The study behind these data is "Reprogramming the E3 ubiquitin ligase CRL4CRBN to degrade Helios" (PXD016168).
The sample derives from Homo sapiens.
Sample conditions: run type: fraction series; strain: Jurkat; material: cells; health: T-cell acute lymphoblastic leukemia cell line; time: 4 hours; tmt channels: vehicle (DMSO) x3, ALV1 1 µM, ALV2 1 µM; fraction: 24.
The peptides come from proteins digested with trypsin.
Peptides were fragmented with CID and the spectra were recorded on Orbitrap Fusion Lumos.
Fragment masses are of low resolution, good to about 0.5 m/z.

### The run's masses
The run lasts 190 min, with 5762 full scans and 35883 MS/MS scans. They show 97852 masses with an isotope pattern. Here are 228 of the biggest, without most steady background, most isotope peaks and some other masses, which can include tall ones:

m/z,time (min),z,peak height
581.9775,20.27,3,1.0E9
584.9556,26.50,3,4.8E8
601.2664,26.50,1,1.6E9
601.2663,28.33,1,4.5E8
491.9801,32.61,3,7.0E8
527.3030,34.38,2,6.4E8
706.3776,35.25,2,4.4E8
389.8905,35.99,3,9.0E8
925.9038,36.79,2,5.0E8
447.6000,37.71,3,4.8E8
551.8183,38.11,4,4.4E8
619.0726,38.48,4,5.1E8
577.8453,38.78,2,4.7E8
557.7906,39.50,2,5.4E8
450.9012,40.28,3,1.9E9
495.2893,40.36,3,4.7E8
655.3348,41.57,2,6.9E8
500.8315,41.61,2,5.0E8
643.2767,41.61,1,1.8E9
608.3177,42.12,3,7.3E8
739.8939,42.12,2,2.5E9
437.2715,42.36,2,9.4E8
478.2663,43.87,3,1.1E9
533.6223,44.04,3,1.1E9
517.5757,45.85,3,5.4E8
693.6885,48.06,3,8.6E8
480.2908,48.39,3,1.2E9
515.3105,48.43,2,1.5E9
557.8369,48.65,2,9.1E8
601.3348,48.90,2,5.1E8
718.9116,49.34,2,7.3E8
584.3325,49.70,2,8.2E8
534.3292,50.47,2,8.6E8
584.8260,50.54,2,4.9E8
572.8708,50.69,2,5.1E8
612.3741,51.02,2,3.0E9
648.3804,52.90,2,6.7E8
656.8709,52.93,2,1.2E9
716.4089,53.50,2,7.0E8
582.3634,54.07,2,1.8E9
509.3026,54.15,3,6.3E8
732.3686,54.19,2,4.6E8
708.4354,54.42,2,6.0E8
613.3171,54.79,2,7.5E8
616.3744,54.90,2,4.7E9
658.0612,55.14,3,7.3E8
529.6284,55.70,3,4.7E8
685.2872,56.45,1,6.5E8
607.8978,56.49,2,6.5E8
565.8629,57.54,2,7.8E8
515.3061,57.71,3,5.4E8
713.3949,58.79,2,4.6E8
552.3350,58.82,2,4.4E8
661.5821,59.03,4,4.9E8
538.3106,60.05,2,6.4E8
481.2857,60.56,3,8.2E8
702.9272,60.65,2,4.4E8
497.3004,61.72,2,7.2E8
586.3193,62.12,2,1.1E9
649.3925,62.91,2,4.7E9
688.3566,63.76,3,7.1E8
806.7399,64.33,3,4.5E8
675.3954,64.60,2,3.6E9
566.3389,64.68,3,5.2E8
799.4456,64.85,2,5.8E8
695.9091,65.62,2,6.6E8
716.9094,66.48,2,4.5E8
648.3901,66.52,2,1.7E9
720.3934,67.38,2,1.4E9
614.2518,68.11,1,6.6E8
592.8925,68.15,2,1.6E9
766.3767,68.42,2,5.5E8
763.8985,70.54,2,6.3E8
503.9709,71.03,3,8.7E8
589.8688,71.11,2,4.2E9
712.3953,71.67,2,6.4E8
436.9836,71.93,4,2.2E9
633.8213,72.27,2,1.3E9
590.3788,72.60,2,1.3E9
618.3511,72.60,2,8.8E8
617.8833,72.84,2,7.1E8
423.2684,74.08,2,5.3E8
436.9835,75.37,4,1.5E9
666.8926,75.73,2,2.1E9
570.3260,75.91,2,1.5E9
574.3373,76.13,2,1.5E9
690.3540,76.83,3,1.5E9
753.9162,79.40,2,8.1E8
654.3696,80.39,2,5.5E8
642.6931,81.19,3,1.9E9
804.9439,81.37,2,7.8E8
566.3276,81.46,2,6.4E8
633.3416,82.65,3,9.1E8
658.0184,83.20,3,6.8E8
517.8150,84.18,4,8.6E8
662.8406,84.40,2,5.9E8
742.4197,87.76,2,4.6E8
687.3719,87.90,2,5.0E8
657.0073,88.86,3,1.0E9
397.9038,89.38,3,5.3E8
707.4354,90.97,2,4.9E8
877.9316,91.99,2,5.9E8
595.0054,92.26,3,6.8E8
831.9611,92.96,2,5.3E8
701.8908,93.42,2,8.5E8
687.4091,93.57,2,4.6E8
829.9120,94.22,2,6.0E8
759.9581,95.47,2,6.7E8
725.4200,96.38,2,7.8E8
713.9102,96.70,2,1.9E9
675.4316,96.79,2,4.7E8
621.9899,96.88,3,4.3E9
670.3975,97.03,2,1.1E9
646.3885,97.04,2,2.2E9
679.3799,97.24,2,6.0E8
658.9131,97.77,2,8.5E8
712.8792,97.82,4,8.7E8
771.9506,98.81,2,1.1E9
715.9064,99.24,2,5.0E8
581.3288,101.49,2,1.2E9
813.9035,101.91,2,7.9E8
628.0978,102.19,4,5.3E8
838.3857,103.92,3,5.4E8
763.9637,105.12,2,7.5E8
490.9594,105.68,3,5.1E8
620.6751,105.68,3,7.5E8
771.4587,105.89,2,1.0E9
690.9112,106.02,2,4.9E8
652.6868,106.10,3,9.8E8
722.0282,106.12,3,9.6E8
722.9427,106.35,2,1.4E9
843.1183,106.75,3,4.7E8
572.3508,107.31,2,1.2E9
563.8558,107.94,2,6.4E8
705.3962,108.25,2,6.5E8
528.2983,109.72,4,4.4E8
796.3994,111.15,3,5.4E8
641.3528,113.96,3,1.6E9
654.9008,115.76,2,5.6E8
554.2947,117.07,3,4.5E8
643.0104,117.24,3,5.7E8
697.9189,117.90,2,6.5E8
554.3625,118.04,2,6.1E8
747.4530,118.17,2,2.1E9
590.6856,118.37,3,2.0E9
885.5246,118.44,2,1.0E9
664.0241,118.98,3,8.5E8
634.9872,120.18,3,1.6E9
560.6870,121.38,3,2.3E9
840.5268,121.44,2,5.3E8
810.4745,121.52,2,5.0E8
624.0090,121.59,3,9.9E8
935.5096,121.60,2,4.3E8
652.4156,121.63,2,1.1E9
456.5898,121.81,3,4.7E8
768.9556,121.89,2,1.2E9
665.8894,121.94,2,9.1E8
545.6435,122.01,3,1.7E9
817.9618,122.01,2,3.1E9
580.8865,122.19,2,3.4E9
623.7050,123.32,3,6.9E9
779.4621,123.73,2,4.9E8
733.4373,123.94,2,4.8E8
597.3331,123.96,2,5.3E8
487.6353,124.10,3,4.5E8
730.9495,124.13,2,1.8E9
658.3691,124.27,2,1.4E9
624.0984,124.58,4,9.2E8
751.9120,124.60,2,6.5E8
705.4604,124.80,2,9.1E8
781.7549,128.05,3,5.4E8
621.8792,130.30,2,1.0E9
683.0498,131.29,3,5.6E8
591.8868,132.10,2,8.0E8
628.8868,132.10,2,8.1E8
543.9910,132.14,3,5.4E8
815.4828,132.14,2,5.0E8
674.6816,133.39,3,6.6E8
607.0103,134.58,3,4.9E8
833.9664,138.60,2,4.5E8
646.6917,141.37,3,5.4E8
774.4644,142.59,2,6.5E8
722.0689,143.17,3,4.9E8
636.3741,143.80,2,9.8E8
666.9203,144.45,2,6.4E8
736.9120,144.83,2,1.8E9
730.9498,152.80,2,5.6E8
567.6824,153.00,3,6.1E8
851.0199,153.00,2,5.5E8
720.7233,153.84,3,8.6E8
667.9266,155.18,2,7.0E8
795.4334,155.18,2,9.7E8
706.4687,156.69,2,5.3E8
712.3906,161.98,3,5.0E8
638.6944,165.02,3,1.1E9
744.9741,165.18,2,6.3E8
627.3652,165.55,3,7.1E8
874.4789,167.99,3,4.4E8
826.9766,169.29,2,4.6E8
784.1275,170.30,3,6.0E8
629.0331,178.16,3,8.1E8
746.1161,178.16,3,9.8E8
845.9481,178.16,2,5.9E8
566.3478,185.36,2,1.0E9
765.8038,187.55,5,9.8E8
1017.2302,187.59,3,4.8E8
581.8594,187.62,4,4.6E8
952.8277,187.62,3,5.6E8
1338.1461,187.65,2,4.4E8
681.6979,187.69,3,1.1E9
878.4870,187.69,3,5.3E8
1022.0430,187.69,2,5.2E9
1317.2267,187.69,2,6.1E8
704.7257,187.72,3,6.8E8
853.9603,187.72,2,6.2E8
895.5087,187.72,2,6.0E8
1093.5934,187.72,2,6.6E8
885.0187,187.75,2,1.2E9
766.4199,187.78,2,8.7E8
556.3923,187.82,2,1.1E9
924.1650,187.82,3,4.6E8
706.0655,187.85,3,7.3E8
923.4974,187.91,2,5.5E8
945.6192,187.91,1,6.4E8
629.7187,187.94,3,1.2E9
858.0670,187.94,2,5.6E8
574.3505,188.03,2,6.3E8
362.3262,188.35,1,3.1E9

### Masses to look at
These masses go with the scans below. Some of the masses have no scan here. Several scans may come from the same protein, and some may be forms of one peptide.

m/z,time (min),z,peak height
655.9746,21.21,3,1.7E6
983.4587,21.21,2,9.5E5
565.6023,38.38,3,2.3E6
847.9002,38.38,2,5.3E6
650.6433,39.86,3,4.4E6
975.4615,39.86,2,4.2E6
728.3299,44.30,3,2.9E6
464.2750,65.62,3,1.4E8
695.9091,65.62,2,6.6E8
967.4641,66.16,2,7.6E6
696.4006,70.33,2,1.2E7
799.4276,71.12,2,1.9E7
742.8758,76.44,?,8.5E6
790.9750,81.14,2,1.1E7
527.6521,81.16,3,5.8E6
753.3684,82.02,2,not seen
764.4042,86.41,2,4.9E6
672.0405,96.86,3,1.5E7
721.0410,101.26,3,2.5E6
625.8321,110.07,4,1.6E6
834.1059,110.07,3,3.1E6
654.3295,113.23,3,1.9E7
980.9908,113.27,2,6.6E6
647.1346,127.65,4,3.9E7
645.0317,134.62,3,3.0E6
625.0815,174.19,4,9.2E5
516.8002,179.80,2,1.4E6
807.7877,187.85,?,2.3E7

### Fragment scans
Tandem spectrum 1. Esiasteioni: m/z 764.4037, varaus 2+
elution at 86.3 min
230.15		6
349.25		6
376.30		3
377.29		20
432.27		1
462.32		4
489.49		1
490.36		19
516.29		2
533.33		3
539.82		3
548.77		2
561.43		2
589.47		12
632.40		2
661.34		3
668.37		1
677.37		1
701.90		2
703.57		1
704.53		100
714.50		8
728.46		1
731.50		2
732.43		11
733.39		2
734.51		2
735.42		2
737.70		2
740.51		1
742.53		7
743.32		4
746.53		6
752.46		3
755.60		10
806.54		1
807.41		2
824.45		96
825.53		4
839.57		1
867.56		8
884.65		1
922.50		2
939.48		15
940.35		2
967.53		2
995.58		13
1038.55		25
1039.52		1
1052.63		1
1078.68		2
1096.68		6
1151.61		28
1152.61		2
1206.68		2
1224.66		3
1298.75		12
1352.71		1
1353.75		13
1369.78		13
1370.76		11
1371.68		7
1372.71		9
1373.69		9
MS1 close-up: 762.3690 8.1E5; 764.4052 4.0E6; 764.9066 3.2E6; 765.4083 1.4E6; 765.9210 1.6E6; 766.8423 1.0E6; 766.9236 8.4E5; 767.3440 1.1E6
Putative peptide: [TMT6plex]-FIVDYQTQER [very high, 99%]
Source protein: TBC1 domain family member 31 (TBC1D31, Q96DN5)
Matched peaks:
mz,ion
349.25,a1
377.29,b1
432.27,y3
462.32,a2
490.36,b2
533.33,y4
561.43,a3
589.47,b3
661.34,y5
704.53,b4
755.60,prec-H2O 2+
807.41,y6-NH3
824.45,y6
825.53,y6 isotope
867.56,b5
939.48,y7
940.35,y7 isotope
995.58,b6
1038.55,y8
1039.52,y8 isotope
1078.68,b7-H2O
1096.68,b7
1151.61,y9
1152.61,y9 isotope
1206.68,b8-H2O
1224.66,b8
1353.75,b9

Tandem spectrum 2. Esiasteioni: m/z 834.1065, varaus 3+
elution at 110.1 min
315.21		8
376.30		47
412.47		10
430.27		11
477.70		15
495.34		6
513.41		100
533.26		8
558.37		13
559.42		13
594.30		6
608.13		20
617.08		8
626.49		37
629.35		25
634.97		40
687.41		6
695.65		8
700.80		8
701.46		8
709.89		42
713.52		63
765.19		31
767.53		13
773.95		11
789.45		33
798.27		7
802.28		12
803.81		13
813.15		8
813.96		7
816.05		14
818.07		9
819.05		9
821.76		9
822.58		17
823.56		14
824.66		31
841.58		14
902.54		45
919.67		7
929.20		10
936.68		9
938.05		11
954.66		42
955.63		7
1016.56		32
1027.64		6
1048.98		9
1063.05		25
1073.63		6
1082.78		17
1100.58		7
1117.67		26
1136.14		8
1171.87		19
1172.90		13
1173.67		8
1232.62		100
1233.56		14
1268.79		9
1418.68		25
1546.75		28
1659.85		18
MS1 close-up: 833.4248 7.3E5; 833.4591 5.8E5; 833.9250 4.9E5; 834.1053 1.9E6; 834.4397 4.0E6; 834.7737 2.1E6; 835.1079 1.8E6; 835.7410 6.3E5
Putative peptide: [TMT6plex]-AEQAC[Carbamidomethyl]LNTDWQIQSLHK[TMT6plex] [very high, 99%]
Source protein: TBC1 domain family member 31 (TBC1D31, Q96DN5)
Matched peaks:
mz,ion
315.21,b4 2+
376.30,y1
430.27,b2
495.34,y2-H2O
513.41,y2
558.37,b3
559.42,b8 2+
608.13,b9-H2O 2+
617.08,b9 2+
626.49,y3
629.35,b4
634.97,y8 2+
700.80,b10-H2O 2+
709.89,b10 2+
713.52,y4
765.19,b11-H2O 2+
773.95,b11 2+
789.45,b5
821.76,b12-H2O 2+
841.58,y5
902.54,b6
929.20,b14-H2O 2+
936.68,y13 2+ or y6-H2O
938.05,b14 2+
954.66,y6
955.63,y6 isotope
1016.56,b7
1063.05,b16 2+
1082.78,y7
1117.67,b8
1232.62,b9
1233.56,b9 isotope
1268.79,y8
1418.68,b10
1546.75,b11
1659.85,b12

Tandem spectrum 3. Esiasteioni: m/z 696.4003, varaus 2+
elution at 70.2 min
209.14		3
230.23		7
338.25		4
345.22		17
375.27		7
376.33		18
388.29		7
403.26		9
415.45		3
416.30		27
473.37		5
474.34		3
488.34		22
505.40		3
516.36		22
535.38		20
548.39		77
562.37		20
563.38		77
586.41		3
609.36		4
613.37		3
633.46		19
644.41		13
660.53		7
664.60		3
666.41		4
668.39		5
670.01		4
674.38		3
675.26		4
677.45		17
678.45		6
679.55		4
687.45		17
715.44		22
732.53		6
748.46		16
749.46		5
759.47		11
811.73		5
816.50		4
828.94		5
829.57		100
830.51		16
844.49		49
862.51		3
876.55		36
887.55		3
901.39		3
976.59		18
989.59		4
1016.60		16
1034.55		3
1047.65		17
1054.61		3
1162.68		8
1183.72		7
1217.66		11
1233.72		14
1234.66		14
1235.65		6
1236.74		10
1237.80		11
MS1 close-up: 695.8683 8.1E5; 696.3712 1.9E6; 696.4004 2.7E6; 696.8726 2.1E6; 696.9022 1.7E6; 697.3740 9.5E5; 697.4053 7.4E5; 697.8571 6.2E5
Putative peptide: [TMT6plex]-DAFPVAGQ[Deamidated]K[TMT6plex] [very high, 99%]
Source protein: UV excision repair protein RAD23 homolog B (RAD23B, P54727) (or a close relative)
Matched peaks:
mz,ion
345.22,b1
376.33,y1
388.29,a2
415.45,y6 2+
416.30,b2
488.34,y2-NH3
505.40,y2
535.38,a3
562.37,y3
563.38,b3
633.46,y4
660.53,b4
687.45,prec-H2O 2+
715.44,y5-NH3
732.53,y5
759.47,b5
829.57,y6
830.51,b6
887.55,b7
976.59,y7
1016.60,b8
1047.65,y8

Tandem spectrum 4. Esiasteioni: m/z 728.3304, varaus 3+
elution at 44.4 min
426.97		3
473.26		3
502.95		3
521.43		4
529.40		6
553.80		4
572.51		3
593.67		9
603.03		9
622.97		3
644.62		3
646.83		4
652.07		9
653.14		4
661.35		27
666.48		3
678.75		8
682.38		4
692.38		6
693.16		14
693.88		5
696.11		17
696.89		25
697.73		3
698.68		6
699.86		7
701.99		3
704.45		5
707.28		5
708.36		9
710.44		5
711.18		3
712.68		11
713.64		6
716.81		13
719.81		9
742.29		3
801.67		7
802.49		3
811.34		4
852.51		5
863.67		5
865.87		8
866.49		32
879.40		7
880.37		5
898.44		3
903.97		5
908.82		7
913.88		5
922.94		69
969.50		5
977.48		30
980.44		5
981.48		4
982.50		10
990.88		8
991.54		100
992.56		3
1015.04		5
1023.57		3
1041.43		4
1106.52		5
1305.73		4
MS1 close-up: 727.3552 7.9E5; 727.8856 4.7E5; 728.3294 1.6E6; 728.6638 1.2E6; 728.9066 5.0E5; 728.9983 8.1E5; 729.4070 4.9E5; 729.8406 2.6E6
Putative peptide: [TMT6plex]-EVAYC[Carbamidomethyl]STYTHC[Carbamidomethyl]EIHPS [high, 90%]
Source protein: DNA-directed RNA polymerase II subunit RPB2 (POLR2B, P30876)
Matched peaks:
mz,ion
529.40,b3
572.51,y9 2+
622.97,y10 2+
661.35,b14 3+
666.48,y11 2+
692.38,b4
712.68,b10-H2O 2+
742.29,y6
852.51,b5
865.87,b12 2+
879.40,y7
980.44,y8
990.88,b14 2+

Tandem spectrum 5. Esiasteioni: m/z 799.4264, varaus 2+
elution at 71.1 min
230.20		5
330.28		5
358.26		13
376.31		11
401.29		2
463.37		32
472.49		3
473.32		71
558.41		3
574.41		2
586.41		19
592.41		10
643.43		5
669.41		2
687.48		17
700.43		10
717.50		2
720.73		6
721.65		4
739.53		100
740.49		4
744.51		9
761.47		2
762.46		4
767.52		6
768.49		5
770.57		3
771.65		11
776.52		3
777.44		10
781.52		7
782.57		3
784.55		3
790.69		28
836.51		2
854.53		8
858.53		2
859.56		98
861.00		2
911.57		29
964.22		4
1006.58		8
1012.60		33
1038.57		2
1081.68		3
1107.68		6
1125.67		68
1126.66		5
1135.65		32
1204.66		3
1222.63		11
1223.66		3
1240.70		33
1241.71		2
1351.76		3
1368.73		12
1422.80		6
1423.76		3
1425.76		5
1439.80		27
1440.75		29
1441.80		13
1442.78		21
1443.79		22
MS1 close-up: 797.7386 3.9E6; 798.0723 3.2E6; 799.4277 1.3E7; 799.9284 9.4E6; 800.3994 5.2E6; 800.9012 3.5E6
Putative peptide: [TMT6plex]-QDLTGDFESK[TMT6plex] [very high, 99%]
Source protein: TBC1 domain family member 31 (TBC1D31, Q96DN5)
Matched peaks:
mz,ion
330.28,a1
358.26,b1
376.31,y1
463.37,y2
473.32,b2
558.41,a3
574.41,y3-H2O
586.41,b3
592.41,y3
669.41,b4-H2O
687.48,b4
739.53,y4
740.49,y4 isotope
744.51,b5
790.69,prec-H2O 2+
836.51,y5-H2O
854.53,y5
859.56,b6
911.57,y6
1006.58,b7
1012.60,y7
1125.67,y8
1126.66,y8 isotope
1135.65,b8
1204.66,b9-H2O
1222.63,b9
1240.70,y9
1241.71,y9 isotope

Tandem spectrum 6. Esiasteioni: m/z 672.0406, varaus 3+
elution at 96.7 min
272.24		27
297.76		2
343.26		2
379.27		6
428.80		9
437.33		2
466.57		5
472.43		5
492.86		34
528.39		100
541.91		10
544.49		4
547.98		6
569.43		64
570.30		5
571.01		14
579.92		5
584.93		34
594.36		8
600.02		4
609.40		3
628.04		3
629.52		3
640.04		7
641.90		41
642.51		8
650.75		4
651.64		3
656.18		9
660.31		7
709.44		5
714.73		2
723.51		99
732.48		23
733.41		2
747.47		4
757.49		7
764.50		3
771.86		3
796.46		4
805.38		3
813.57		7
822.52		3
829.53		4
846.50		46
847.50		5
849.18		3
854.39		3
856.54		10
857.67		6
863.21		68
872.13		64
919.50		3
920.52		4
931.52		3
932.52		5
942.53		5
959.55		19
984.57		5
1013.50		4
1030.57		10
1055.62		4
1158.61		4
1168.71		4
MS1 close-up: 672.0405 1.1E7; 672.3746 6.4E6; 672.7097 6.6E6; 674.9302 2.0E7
Putative peptide: [TMT6plex]-HNIYVQAINYPTVPR [very high, 99%]
Source protein: 5-aminolevulinate synthase, non-specific, mitochondrial (ALAS1, P13196)
Matched peaks:
mz,ion
272.24,y2
297.76,b3 2+
379.27,b4 2+
428.80,b5 2+
472.43,y4
492.86,b6 2+
528.39,b7 2+
569.43,y5
570.30,y5 isotope
571.01,y10-H2O 2+
579.92,y10 2+
584.93,b8 2+
594.36,b3
629.52,y11 2+
641.90,b9 2+
723.51,b10 2+
732.48,y6
733.41,y6 isotope
757.49,b4
822.52,b12 2+
846.50,y7
847.50,y7 isotope
856.54,b5
857.67,b5 isotope
863.21,b13-H2O 2+
872.13,b13 2+
920.52,b14 2+
942.53,y8-NH3
959.55,y8
984.57,b6
1030.57,y9
1055.62,b7
1158.61,y10
1168.71,b8

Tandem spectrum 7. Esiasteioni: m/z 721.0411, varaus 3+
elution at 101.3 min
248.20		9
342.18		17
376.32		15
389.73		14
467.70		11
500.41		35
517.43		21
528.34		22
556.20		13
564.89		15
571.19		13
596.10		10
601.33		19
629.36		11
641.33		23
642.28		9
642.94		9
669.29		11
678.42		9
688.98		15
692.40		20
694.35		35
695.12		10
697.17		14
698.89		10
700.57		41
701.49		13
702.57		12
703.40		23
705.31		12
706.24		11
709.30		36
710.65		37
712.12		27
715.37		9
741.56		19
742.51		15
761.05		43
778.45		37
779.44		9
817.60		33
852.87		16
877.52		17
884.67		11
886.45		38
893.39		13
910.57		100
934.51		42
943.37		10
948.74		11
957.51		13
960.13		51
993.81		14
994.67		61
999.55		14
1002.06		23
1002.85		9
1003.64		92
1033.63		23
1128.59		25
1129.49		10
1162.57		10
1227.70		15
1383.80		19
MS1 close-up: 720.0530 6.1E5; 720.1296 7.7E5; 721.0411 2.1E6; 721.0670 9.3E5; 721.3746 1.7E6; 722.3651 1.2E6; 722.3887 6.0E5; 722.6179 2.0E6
Putative peptide: [TMT6plex]-ELENGNLEVGVHIADVSH [very high, 99%]
Source protein: Exosome complex exonuclease RRP44 (DIS3, Q9Y2L1)
Matched peaks:
mz,ion
342.18,y3
389.73,y7 2+
467.70,y9 2+
500.41,b7 2+
517.43,y10 2+
528.34,y5
601.33,b3
629.36,y12-H2O 2+
641.33,y6
642.28,y6 isotope
642.94,b10 2+
692.40,b11 2+
715.37,b4
761.05,b12 2+
778.45,y7
779.44,y7 isotope
817.60,b13 2+
852.87,b14 2+
877.52,y8
886.45,b6
910.57,b15 2+
934.51,y9
960.13,b16 2+
994.67,b17-H2O 2+
999.55,b7
1003.64,b17 2+
1033.63,y10
1128.59,b8
1129.49,b8 isotope
1162.57,y11
1227.70,b9
1383.80,b11

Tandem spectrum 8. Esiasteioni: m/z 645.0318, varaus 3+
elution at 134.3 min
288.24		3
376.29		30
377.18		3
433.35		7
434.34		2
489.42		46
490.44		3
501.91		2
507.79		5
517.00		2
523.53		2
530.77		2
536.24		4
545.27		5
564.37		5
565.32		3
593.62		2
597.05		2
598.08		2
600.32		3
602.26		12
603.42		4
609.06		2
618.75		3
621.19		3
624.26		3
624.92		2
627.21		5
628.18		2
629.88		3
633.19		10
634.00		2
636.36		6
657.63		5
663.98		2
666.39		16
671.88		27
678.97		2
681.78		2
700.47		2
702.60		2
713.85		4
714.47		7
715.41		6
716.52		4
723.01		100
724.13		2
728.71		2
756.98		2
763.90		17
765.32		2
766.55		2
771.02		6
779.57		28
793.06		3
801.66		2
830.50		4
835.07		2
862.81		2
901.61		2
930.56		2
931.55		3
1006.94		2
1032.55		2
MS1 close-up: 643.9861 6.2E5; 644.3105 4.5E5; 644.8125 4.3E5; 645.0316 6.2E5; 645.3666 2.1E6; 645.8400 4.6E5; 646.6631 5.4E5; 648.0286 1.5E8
Putative peptide: [TMT6plex]-AVEWDTTGQNLIK[TMT6plex] [very high, 99%]
Source protein: TBC1 domain family member 31 (TBC1D31, Q96DN5)
Matched peaks:
mz,ion
376.29,y1
377.18,y1 isotope
489.42,y2
490.44,y2 isotope
501.91,y7 2+
545.27,b8 2+
666.39,b10 2+
723.01,b11 2+
779.57,b12 2+
830.50,b5
901.61,y6
931.55,b6
1032.55,b7

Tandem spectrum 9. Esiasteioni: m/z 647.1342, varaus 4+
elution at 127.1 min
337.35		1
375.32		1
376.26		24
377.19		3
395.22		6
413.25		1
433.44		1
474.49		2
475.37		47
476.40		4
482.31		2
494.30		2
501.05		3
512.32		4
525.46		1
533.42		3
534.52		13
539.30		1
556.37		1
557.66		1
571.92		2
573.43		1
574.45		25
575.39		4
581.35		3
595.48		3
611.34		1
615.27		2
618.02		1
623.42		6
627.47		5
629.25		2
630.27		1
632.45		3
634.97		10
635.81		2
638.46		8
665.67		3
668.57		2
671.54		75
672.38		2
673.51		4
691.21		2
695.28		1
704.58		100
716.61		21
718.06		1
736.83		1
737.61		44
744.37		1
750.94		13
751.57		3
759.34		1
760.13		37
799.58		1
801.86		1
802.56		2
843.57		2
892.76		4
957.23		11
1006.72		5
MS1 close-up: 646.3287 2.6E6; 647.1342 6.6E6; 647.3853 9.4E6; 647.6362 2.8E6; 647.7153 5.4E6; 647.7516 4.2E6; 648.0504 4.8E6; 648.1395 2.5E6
Putative peptide: [TMT6plex]-K[TMT6plex]LEEGGPVYSPPAEVVVK[TMT6plex] [high, 90%]
Source protein: Mitochondrial proton/calcium exchanger protein (LETM1, O95202)
Matched peaks:
mz,ion
376.26,y1
377.19,y1 isotope
475.37,y2
476.40,y2 isotope
534.52,y8 2+
574.45,y3
575.39,y3 isotope
634.97,b8 2+
673.51,y4
716.61,b9 2+
750.94,b10-H2O 2+
760.13,b10 2+
892.76,b13 2+
957.23,b14 2+
1006.72,b15 2+

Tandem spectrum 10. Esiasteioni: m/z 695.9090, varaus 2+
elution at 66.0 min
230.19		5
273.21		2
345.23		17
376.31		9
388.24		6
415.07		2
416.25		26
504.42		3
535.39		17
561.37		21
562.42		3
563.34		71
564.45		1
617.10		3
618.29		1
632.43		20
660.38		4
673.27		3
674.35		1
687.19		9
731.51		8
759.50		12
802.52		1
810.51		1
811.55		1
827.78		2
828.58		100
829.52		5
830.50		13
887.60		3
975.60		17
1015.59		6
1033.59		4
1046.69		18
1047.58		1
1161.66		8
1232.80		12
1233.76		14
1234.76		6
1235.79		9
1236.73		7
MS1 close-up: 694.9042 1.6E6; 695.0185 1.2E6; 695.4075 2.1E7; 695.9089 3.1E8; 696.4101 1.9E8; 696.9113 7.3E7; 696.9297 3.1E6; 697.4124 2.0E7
Relative to scan 3, this peptide measures about 0.98 Da lighter. Recurring here: that scan's b2, b3, b4, b5, b6, b7, y1 and y6 2+.
Putative peptide: [TMT6plex]-DAFPVAGQK[TMT6plex] [very high, 99%]
Source protein: UV excision repair protein RAD23 homolog B (RAD23B, P54727) (or a close relative)
Matched peaks:
mz,ion
345.23,b1
376.31,y1
388.24,a2
415.07,y6 2+
416.25,b2
504.42,y2
535.39,a3
561.37,y3
562.42,y3 isotope
563.34,b3
564.45,b3 isotope
632.43,y4
660.38,b4
687.19,prec-H2O 2+
731.51,y5
759.50,b5
810.51,y6-H2O
811.55,y6-NH3
828.58,y6
829.52,y6 isotope
830.50,b6
887.60,b7
975.60,y7
1015.59,b8
1046.69,y8
1047.58,y8 isotope

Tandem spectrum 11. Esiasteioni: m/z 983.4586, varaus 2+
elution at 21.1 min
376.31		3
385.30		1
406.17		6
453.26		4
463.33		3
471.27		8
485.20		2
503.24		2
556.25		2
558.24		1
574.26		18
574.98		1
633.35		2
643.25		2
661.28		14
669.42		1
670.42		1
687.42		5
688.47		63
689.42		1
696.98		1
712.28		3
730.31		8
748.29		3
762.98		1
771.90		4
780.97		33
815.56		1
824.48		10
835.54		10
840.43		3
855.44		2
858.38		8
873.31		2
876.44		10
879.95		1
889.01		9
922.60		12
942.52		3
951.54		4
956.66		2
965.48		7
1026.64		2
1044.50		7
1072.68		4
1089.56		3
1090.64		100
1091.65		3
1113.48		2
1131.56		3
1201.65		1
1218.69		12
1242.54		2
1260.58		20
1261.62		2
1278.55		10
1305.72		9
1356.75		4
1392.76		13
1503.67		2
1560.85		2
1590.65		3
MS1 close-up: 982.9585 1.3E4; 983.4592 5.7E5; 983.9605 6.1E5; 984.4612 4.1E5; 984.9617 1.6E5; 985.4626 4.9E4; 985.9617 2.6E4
Putative peptide: [Acetyl]-M[Oxidation]ESPASSQPASM[Oxidation]PQSK[TMT6plex] [very high, 99%]
Source protein: Dual specificity mitogen-activated protein kinase kinase 3 (MAP2K3, P46734)
Matched peaks:
mz,ion
376.31,y1
406.17,b3
463.33,y2
485.20,b4-H2O
503.24,b4
556.25,b5-H2O
574.26,b5
643.25,b6-H2O
661.28,b6
688.47,y4
689.42,y4 isotope
730.31,b7-H2O
748.29,b7
771.90,y13-H2O 2+
780.97,y13 2+
824.48,y14 2+
835.54,y5
858.38,b8-H2O
876.44,b8
889.01,y15 2+
922.60,y6
1044.50,b10
1072.68,y8-H2O
1090.64,y8
1091.65,y8 isotope
1113.48,b11-H2O
1131.56,b11
1218.69,y9
1260.58,b12-H2O
1278.55,b12
1305.72,y10
1392.76,y11
1503.67,b14
1560.85,y13
1590.65,b15

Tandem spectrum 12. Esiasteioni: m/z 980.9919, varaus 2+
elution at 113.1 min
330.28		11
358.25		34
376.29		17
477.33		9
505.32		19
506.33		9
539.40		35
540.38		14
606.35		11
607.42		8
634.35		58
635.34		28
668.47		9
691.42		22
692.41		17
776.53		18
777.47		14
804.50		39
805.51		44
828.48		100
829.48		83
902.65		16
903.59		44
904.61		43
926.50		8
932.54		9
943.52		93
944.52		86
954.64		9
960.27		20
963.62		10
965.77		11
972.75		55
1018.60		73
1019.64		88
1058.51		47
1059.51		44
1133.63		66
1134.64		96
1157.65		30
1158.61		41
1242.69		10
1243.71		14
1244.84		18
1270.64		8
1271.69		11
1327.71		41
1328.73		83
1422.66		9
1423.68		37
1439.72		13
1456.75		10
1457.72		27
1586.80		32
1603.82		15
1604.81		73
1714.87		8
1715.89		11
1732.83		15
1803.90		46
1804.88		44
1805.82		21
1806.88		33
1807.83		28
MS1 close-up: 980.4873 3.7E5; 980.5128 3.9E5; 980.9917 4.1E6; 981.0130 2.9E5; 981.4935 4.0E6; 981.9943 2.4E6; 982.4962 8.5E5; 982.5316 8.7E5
Putative peptide: [TMT6plex]-QFEGLVDDC[Carbamidomethyl]EYK[TMT6plex] [very high, 99%]
Source protein: Disks large-associated protein 5 (DLGAP5, Q15398)
Matched peaks:
mz,ion
330.28,a1
358.25,b1
376.29,y1
477.33,a2
505.32,b2
539.40,y2
540.38,y2 isotope
606.35,a3
634.35,b3
635.34,b3 isotope
668.47,y3
691.42,b4
776.53,a5
804.50,b5
828.48,y4
903.59,b6
926.50,y5-NH3
943.52,y5
1018.60,b7
1058.51,y6
1133.63,b8
1157.65,y7
1270.64,y8
1327.71,y9
1422.66,b10
1439.72,y10-NH3
1456.75,y10
1603.82,y11

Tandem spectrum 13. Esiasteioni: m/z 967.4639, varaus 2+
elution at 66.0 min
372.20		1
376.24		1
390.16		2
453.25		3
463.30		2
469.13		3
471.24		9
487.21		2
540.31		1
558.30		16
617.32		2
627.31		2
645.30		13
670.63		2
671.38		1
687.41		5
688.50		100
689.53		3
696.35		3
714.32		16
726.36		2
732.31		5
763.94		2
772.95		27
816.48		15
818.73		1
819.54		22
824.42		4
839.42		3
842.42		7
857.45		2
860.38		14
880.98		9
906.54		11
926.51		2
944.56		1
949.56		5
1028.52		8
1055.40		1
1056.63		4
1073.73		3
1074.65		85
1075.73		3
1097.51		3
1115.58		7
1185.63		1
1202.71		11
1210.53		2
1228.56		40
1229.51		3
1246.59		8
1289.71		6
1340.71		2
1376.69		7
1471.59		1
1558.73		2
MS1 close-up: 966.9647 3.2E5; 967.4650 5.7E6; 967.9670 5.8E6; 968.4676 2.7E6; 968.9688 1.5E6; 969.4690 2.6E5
Against scan 11, the neutral mass is about 31.99 Da lighter. Shared peaks include that scan's y4. Moved by the same mass: scan 11's b12 to 1246.59, b15 to 1558.73.
Putative peptide: [Acetyl]-MESPASSQPASMPQSK[TMT6plex] [very high, 99%]
Source protein: Dual specificity mitogen-activated protein kinase kinase 3 (MAP2K3, P46734)
Matched peaks:
mz,ion
372.20,b3-H2O
390.16,b3
469.13,b4-H2O
487.21,b4
540.31,b5-H2O
558.30,b5
627.31,b6-H2O
645.30,b6
688.50,y4
689.53,y4 isotope
714.32,b7-H2O
732.31,b7
763.94,y13-H2O 2+
772.95,y13 2+
816.48,y14 2+
819.54,y5
842.42,b8-H2O
860.38,b8
880.98,y15 2+
906.54,y6
1028.52,b10
1056.63,y8-H2O
1074.65,y8
1075.73,y8 isotope
1097.51,b11-H2O
1115.58,b11
1202.71,y9
1228.56,b12-H2O
1246.59,b12
1289.71,y10
1376.69,y11
1558.73,b15

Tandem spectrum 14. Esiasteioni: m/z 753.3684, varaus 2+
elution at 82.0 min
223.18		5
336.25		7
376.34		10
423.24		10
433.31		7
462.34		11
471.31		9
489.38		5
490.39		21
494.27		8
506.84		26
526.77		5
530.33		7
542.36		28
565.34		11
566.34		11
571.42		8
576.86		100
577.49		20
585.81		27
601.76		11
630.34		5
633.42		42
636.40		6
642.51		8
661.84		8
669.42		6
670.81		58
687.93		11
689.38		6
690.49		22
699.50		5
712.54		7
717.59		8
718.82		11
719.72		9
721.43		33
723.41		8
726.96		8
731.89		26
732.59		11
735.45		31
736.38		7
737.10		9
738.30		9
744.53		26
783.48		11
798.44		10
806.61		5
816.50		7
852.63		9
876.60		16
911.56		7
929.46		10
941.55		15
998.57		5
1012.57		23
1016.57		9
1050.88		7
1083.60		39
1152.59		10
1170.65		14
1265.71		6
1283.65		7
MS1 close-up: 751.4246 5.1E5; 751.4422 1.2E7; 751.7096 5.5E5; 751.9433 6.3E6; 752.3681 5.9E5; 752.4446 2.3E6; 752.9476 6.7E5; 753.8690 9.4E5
Putative peptide: [TMT6plex]-DHGMLSAAASLGM[Oxidation] [very high, 99%]
Source protein: 26S proteasome non-ATPase regulatory subunit 2 (PSMD2, Q13200)
Matched peaks:
mz,ion
223.18,y2
336.25,y3
423.24,y4
471.31,b7 2+
494.27,y5
506.84,b8 2+
542.36,b9 2+
565.34,y6
576.86,b10-H2O 2+
585.81,b10 2+
633.42,b11-H2O 2+
636.40,y7
670.81,b12 2+
723.41,y8
744.53,prec-H2O 2+
783.48,b5
941.55,b7
1012.57,b8
1083.60,b9
1152.59,b10-H2O
1170.65,b10
1265.71,b11-H2O
1283.65,b11

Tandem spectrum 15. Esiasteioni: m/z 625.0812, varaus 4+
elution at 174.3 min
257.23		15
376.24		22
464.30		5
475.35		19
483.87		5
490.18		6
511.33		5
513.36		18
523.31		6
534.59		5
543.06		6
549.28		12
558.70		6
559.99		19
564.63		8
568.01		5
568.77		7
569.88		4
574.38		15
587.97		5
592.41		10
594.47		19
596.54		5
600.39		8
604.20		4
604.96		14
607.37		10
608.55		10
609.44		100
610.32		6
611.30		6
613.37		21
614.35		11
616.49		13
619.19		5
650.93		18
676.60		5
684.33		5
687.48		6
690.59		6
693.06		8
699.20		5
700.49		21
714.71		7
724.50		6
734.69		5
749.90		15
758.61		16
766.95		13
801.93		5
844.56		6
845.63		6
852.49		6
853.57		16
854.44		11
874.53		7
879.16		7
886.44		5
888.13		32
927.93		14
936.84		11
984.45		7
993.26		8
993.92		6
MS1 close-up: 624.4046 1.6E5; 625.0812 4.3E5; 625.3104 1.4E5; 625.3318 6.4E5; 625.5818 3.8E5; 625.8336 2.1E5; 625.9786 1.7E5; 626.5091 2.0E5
Putative peptide: [TMT6plex]-MSYLELM[Oxidation]EHPFFTLHK[TMT6plex] [high, 95%]
Source protein: Dual specificity mitogen-activated protein kinase kinase 3 (MAP2K3, P46734)
Matched peaks:
mz,ion
257.23,y2 2+
376.24,y1
513.36,y2
549.28,y11 3+
559.99,y7 2+
609.44,y3-NH3
610.32,y3-NH3 isotope
611.30,b3
690.59,b9 2+
693.06,y9 2+
724.50,b4
853.57,b5
854.44,b5 isotope
874.53,y5
936.84,b13 2+
993.26,b14 2+

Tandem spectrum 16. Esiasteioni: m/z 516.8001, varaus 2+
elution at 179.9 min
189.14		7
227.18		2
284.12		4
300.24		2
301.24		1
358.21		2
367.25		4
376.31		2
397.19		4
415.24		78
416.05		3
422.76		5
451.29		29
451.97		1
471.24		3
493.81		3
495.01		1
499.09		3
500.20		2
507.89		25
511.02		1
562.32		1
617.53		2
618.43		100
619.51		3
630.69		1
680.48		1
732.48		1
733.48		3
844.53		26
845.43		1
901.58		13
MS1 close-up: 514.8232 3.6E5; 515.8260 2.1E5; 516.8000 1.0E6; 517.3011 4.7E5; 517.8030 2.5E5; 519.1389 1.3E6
Putative peptide: [TMT6plex]-ALGFPEGL [very high, 99%]
Source protein: UV excision repair protein RAD23 homolog B (RAD23B, P54727)
Matched peaks:
mz,ion
189.14,y2
397.19,y4-H2O
415.24,y4
416.05,y4 isotope
471.24,b3
507.89,prec-H2O 2+
618.43,b4
619.51,b4 isotope
844.53,b6
845.43,b6 isotope
901.58,b7

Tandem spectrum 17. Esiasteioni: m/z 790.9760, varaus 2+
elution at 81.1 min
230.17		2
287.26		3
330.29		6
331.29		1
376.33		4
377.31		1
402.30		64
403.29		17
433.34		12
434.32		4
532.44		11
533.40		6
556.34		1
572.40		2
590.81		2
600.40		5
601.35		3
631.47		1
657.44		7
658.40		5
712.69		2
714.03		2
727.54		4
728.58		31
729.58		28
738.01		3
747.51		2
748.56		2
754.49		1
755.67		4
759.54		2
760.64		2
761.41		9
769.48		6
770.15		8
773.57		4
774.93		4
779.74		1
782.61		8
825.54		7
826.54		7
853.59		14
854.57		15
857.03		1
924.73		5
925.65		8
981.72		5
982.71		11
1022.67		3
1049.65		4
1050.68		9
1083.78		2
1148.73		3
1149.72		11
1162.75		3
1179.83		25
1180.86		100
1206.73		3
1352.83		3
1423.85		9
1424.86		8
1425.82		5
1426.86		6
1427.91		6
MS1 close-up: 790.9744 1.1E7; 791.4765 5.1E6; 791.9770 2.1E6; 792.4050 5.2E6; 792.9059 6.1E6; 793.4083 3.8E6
Putative peptide: [TMT6plex]-GDPTGPVPVVGK[TMT6plex] [very high, 99%]
Source protein: Ras and Rab interactor 3 (RIN3, Q8TB24)
Matched peaks:
mz,ion
287.26,b1
376.33,y1
377.31,y1 isotope
402.30,b2
403.29,b2 isotope
433.34,y2
434.32,y2 isotope
532.44,y3
600.40,b4
631.47,y4
657.44,b5
728.58,y5
754.49,b6
825.54,a7
853.59,b7
924.73,y7
981.72,y8
1049.65,b9
1148.73,b10
1162.75,y10-NH3
1179.83,y10

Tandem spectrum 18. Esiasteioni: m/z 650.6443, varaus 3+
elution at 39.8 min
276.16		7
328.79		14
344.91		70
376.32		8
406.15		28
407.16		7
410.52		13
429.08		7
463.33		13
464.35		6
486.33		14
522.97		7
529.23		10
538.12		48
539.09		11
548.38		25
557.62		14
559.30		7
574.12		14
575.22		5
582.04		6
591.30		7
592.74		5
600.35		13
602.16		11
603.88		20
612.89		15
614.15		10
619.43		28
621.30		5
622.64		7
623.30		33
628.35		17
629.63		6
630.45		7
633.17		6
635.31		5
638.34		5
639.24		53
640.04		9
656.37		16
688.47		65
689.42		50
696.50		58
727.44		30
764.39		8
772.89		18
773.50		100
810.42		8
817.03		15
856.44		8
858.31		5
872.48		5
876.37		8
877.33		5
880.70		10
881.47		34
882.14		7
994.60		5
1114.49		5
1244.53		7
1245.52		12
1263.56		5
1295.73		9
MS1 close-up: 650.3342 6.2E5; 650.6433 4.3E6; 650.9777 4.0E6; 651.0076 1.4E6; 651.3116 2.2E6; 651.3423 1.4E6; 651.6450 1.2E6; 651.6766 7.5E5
Compared with scan 11, the neutral mass is about 15.99 Da lighter. Shared peaks include that scan's b3, b5, b8, y1, y2 and y4. Shifted by that mass, divided by the ion's charge: scan 11's y13 2+ to 772.89.
Putative peptide: [Acetyl]-M[Oxidation]ESPASSQPASMPQSK[TMT6plex] [very high, 99%]
Source protein: Dual specificity mitogen-activated protein kinase kinase 3 (MAP2K3, P46734)
Matched peaks:
mz,ion
344.91,y4 2+
376.32,y1
406.15,b3
407.16,b3 isotope
410.52,y5 2+
463.33,y2
522.97,b10 2+
538.12,y8 2+
574.12,b5
575.22,b5 isotope
591.30,y3
602.16,y9 2+
688.47,y4
772.89,y13 2+
858.31,b8-H2O
876.37,b8
877.33,b8 isotope
1114.49,b11-NH3
1244.53,b12-H2O

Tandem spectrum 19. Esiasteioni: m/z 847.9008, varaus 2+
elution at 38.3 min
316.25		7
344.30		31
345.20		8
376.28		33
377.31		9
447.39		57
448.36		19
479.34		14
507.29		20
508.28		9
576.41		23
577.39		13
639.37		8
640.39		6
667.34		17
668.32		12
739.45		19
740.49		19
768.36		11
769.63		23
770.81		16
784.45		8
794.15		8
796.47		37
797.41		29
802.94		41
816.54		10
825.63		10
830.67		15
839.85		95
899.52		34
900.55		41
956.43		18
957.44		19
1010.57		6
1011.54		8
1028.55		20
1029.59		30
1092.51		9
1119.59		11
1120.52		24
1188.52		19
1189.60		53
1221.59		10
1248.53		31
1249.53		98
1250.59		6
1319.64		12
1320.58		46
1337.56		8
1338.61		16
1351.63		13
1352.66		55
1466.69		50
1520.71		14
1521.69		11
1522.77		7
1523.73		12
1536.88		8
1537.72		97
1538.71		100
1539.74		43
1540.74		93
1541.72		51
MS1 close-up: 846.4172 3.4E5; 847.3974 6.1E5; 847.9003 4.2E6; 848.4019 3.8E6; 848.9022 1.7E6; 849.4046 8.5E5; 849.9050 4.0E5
Putative peptide: [TMT6plex]-NYC[Carbamidomethyl]EC[Carbamidomethyl]YEAK[TMT6plex] [very high, 99%]
Source protein: Protein lin-54 homolog (LIN54, Q6MZP7)
Matched peaks:
mz,ion
316.25,a1
344.30,b1
376.28,y1
377.31,y1 isotope
447.39,y2
448.36,y2 isotope
479.34,a2
507.29,b2
508.28,b2 isotope
576.41,y3
639.37,a3
667.34,b3
739.45,y4
796.47,b4
899.52,y5
956.43,b5
1010.57,y6-H2O
1011.54,y6-NH3
1028.55,y6
1119.59,b6
1188.52,y7
1248.53,b7
1319.64,b8
1351.63,y8

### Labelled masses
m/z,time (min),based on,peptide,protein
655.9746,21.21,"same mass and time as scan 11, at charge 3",[Acetyl]-M[Oxidation]ESPASSQPASM[Oxidation]PQSK[TMT6plex],MAP2K3
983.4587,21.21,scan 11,[Acetyl]-M[Oxidation]ESPASSQPASM[Oxidation]PQSK[TMT6plex],MAP2K3
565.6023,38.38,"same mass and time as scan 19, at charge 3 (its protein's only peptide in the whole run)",[TMT6plex]-NYC[Carbamidomethyl]EC[Carbamidomethyl]YEAK[TMT6plex],LIN54 (rests on one peptide)
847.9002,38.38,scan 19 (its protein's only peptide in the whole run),[TMT6plex]-NYC[Carbamidomethyl]EC[Carbamidomethyl]YEAK[TMT6plex],LIN54 (rests on one peptide)
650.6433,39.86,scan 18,[Acetyl]-M[Oxidation]ESPASSQPASMPQSK[TMT6plex],MAP2K3
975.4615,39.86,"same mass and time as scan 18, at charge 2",[Acetyl]-M[Oxidation]ESPASSQPASMPQSK[TMT6plex],MAP2K3
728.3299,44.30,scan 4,[TMT6plex]-EVAYC[Carbamidomethyl]STYTHC[Carbamidomethyl]EIHPS,POLR2B
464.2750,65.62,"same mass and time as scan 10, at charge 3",[TMT6plex]-DAFPVAGQK[TMT6plex],RAD23B (or a close relative)
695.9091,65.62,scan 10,[TMT6plex]-DAFPVAGQK[TMT6plex],RAD23B (or a close relative)
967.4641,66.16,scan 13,[Acetyl]-MESPASSQPASMPQSK[TMT6plex],MAP2K3
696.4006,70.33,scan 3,[TMT6plex]-DAFPVAGQ[Deamidated]K[TMT6plex],RAD23B (or a close relative)
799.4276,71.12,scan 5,[TMT6plex]-QDLTGDFESK[TMT6plex],TBC1D31
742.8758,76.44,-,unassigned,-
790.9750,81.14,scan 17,[TMT6plex]-GDPTGPVPVVGK[TMT6plex],RIN3
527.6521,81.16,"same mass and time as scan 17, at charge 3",[TMT6plex]-GDPTGPVPVVGK[TMT6plex],RIN3
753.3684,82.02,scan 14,[TMT6plex]-DHGMLSAAASLGM[Oxidation],PSMD2
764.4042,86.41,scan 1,[TMT6plex]-FIVDYQTQER,TBC1D31
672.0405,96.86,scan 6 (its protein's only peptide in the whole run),[TMT6plex]-HNIYVQAINYPTVPR,ALAS1 (rests on one peptide)
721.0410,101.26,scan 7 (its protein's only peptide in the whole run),[TMT6plex]-ELENGNLEVGVHIADVSH,DIS3 (rests on one peptide)
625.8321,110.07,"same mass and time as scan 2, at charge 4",[TMT6plex]-AEQAC[Carbamidomethyl]LNTDWQIQSLHK[TMT6plex],TBC1D31
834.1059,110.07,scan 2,[TMT6plex]-AEQAC[Carbamidomethyl]LNTDWQIQSLHK[TMT6plex],TBC1D31
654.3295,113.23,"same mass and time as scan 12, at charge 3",[TMT6plex]-QFEGLVDDC[Carbamidomethyl]EYK[TMT6plex],DLGAP5
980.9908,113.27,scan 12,[TMT6plex]-QFEGLVDDC[Carbamidomethyl]EYK[TMT6plex],DLGAP5
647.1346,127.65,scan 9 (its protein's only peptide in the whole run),[TMT6plex]-K[TMT6plex]LEEGGPVYSPPAEVVVK[TMT6plex],LETM1 (rests on one peptide)
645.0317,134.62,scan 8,[TMT6plex]-AVEWDTTGQNLIK[TMT6plex],TBC1D31
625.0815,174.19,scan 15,[TMT6plex]-MSYLELM[Oxidation]EHPFFTLHK[TMT6plex],MAP2K3
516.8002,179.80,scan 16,[TMT6plex]-ALGFPEGL,RAD23B
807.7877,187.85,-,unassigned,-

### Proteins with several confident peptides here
- Scans 1, 2, 5 and 8: 4 peptides of TBC1 domain family member 31 (TBC1D31, Q96DN5). These scans cover residues 393-402, 683-692, 889-905 and 1029-1041 of its 1066 residues.
- Scans 3, 10 and 16: 2 peptides of UV excision repair protein RAD23 homolog B (RAD23B, P54727). These scans cover residues 37-45 and 375-382 of its 409 residues. 1 of the peptides could also come from a close relative.
- Scans 11, 13, 15 and 18: 2 peptides of Dual specificity mitogen-activated protein kinase kinase 3 (MAP2K3, P46734). These scans cover residues 1-16 and 314-329 of its 347 residues.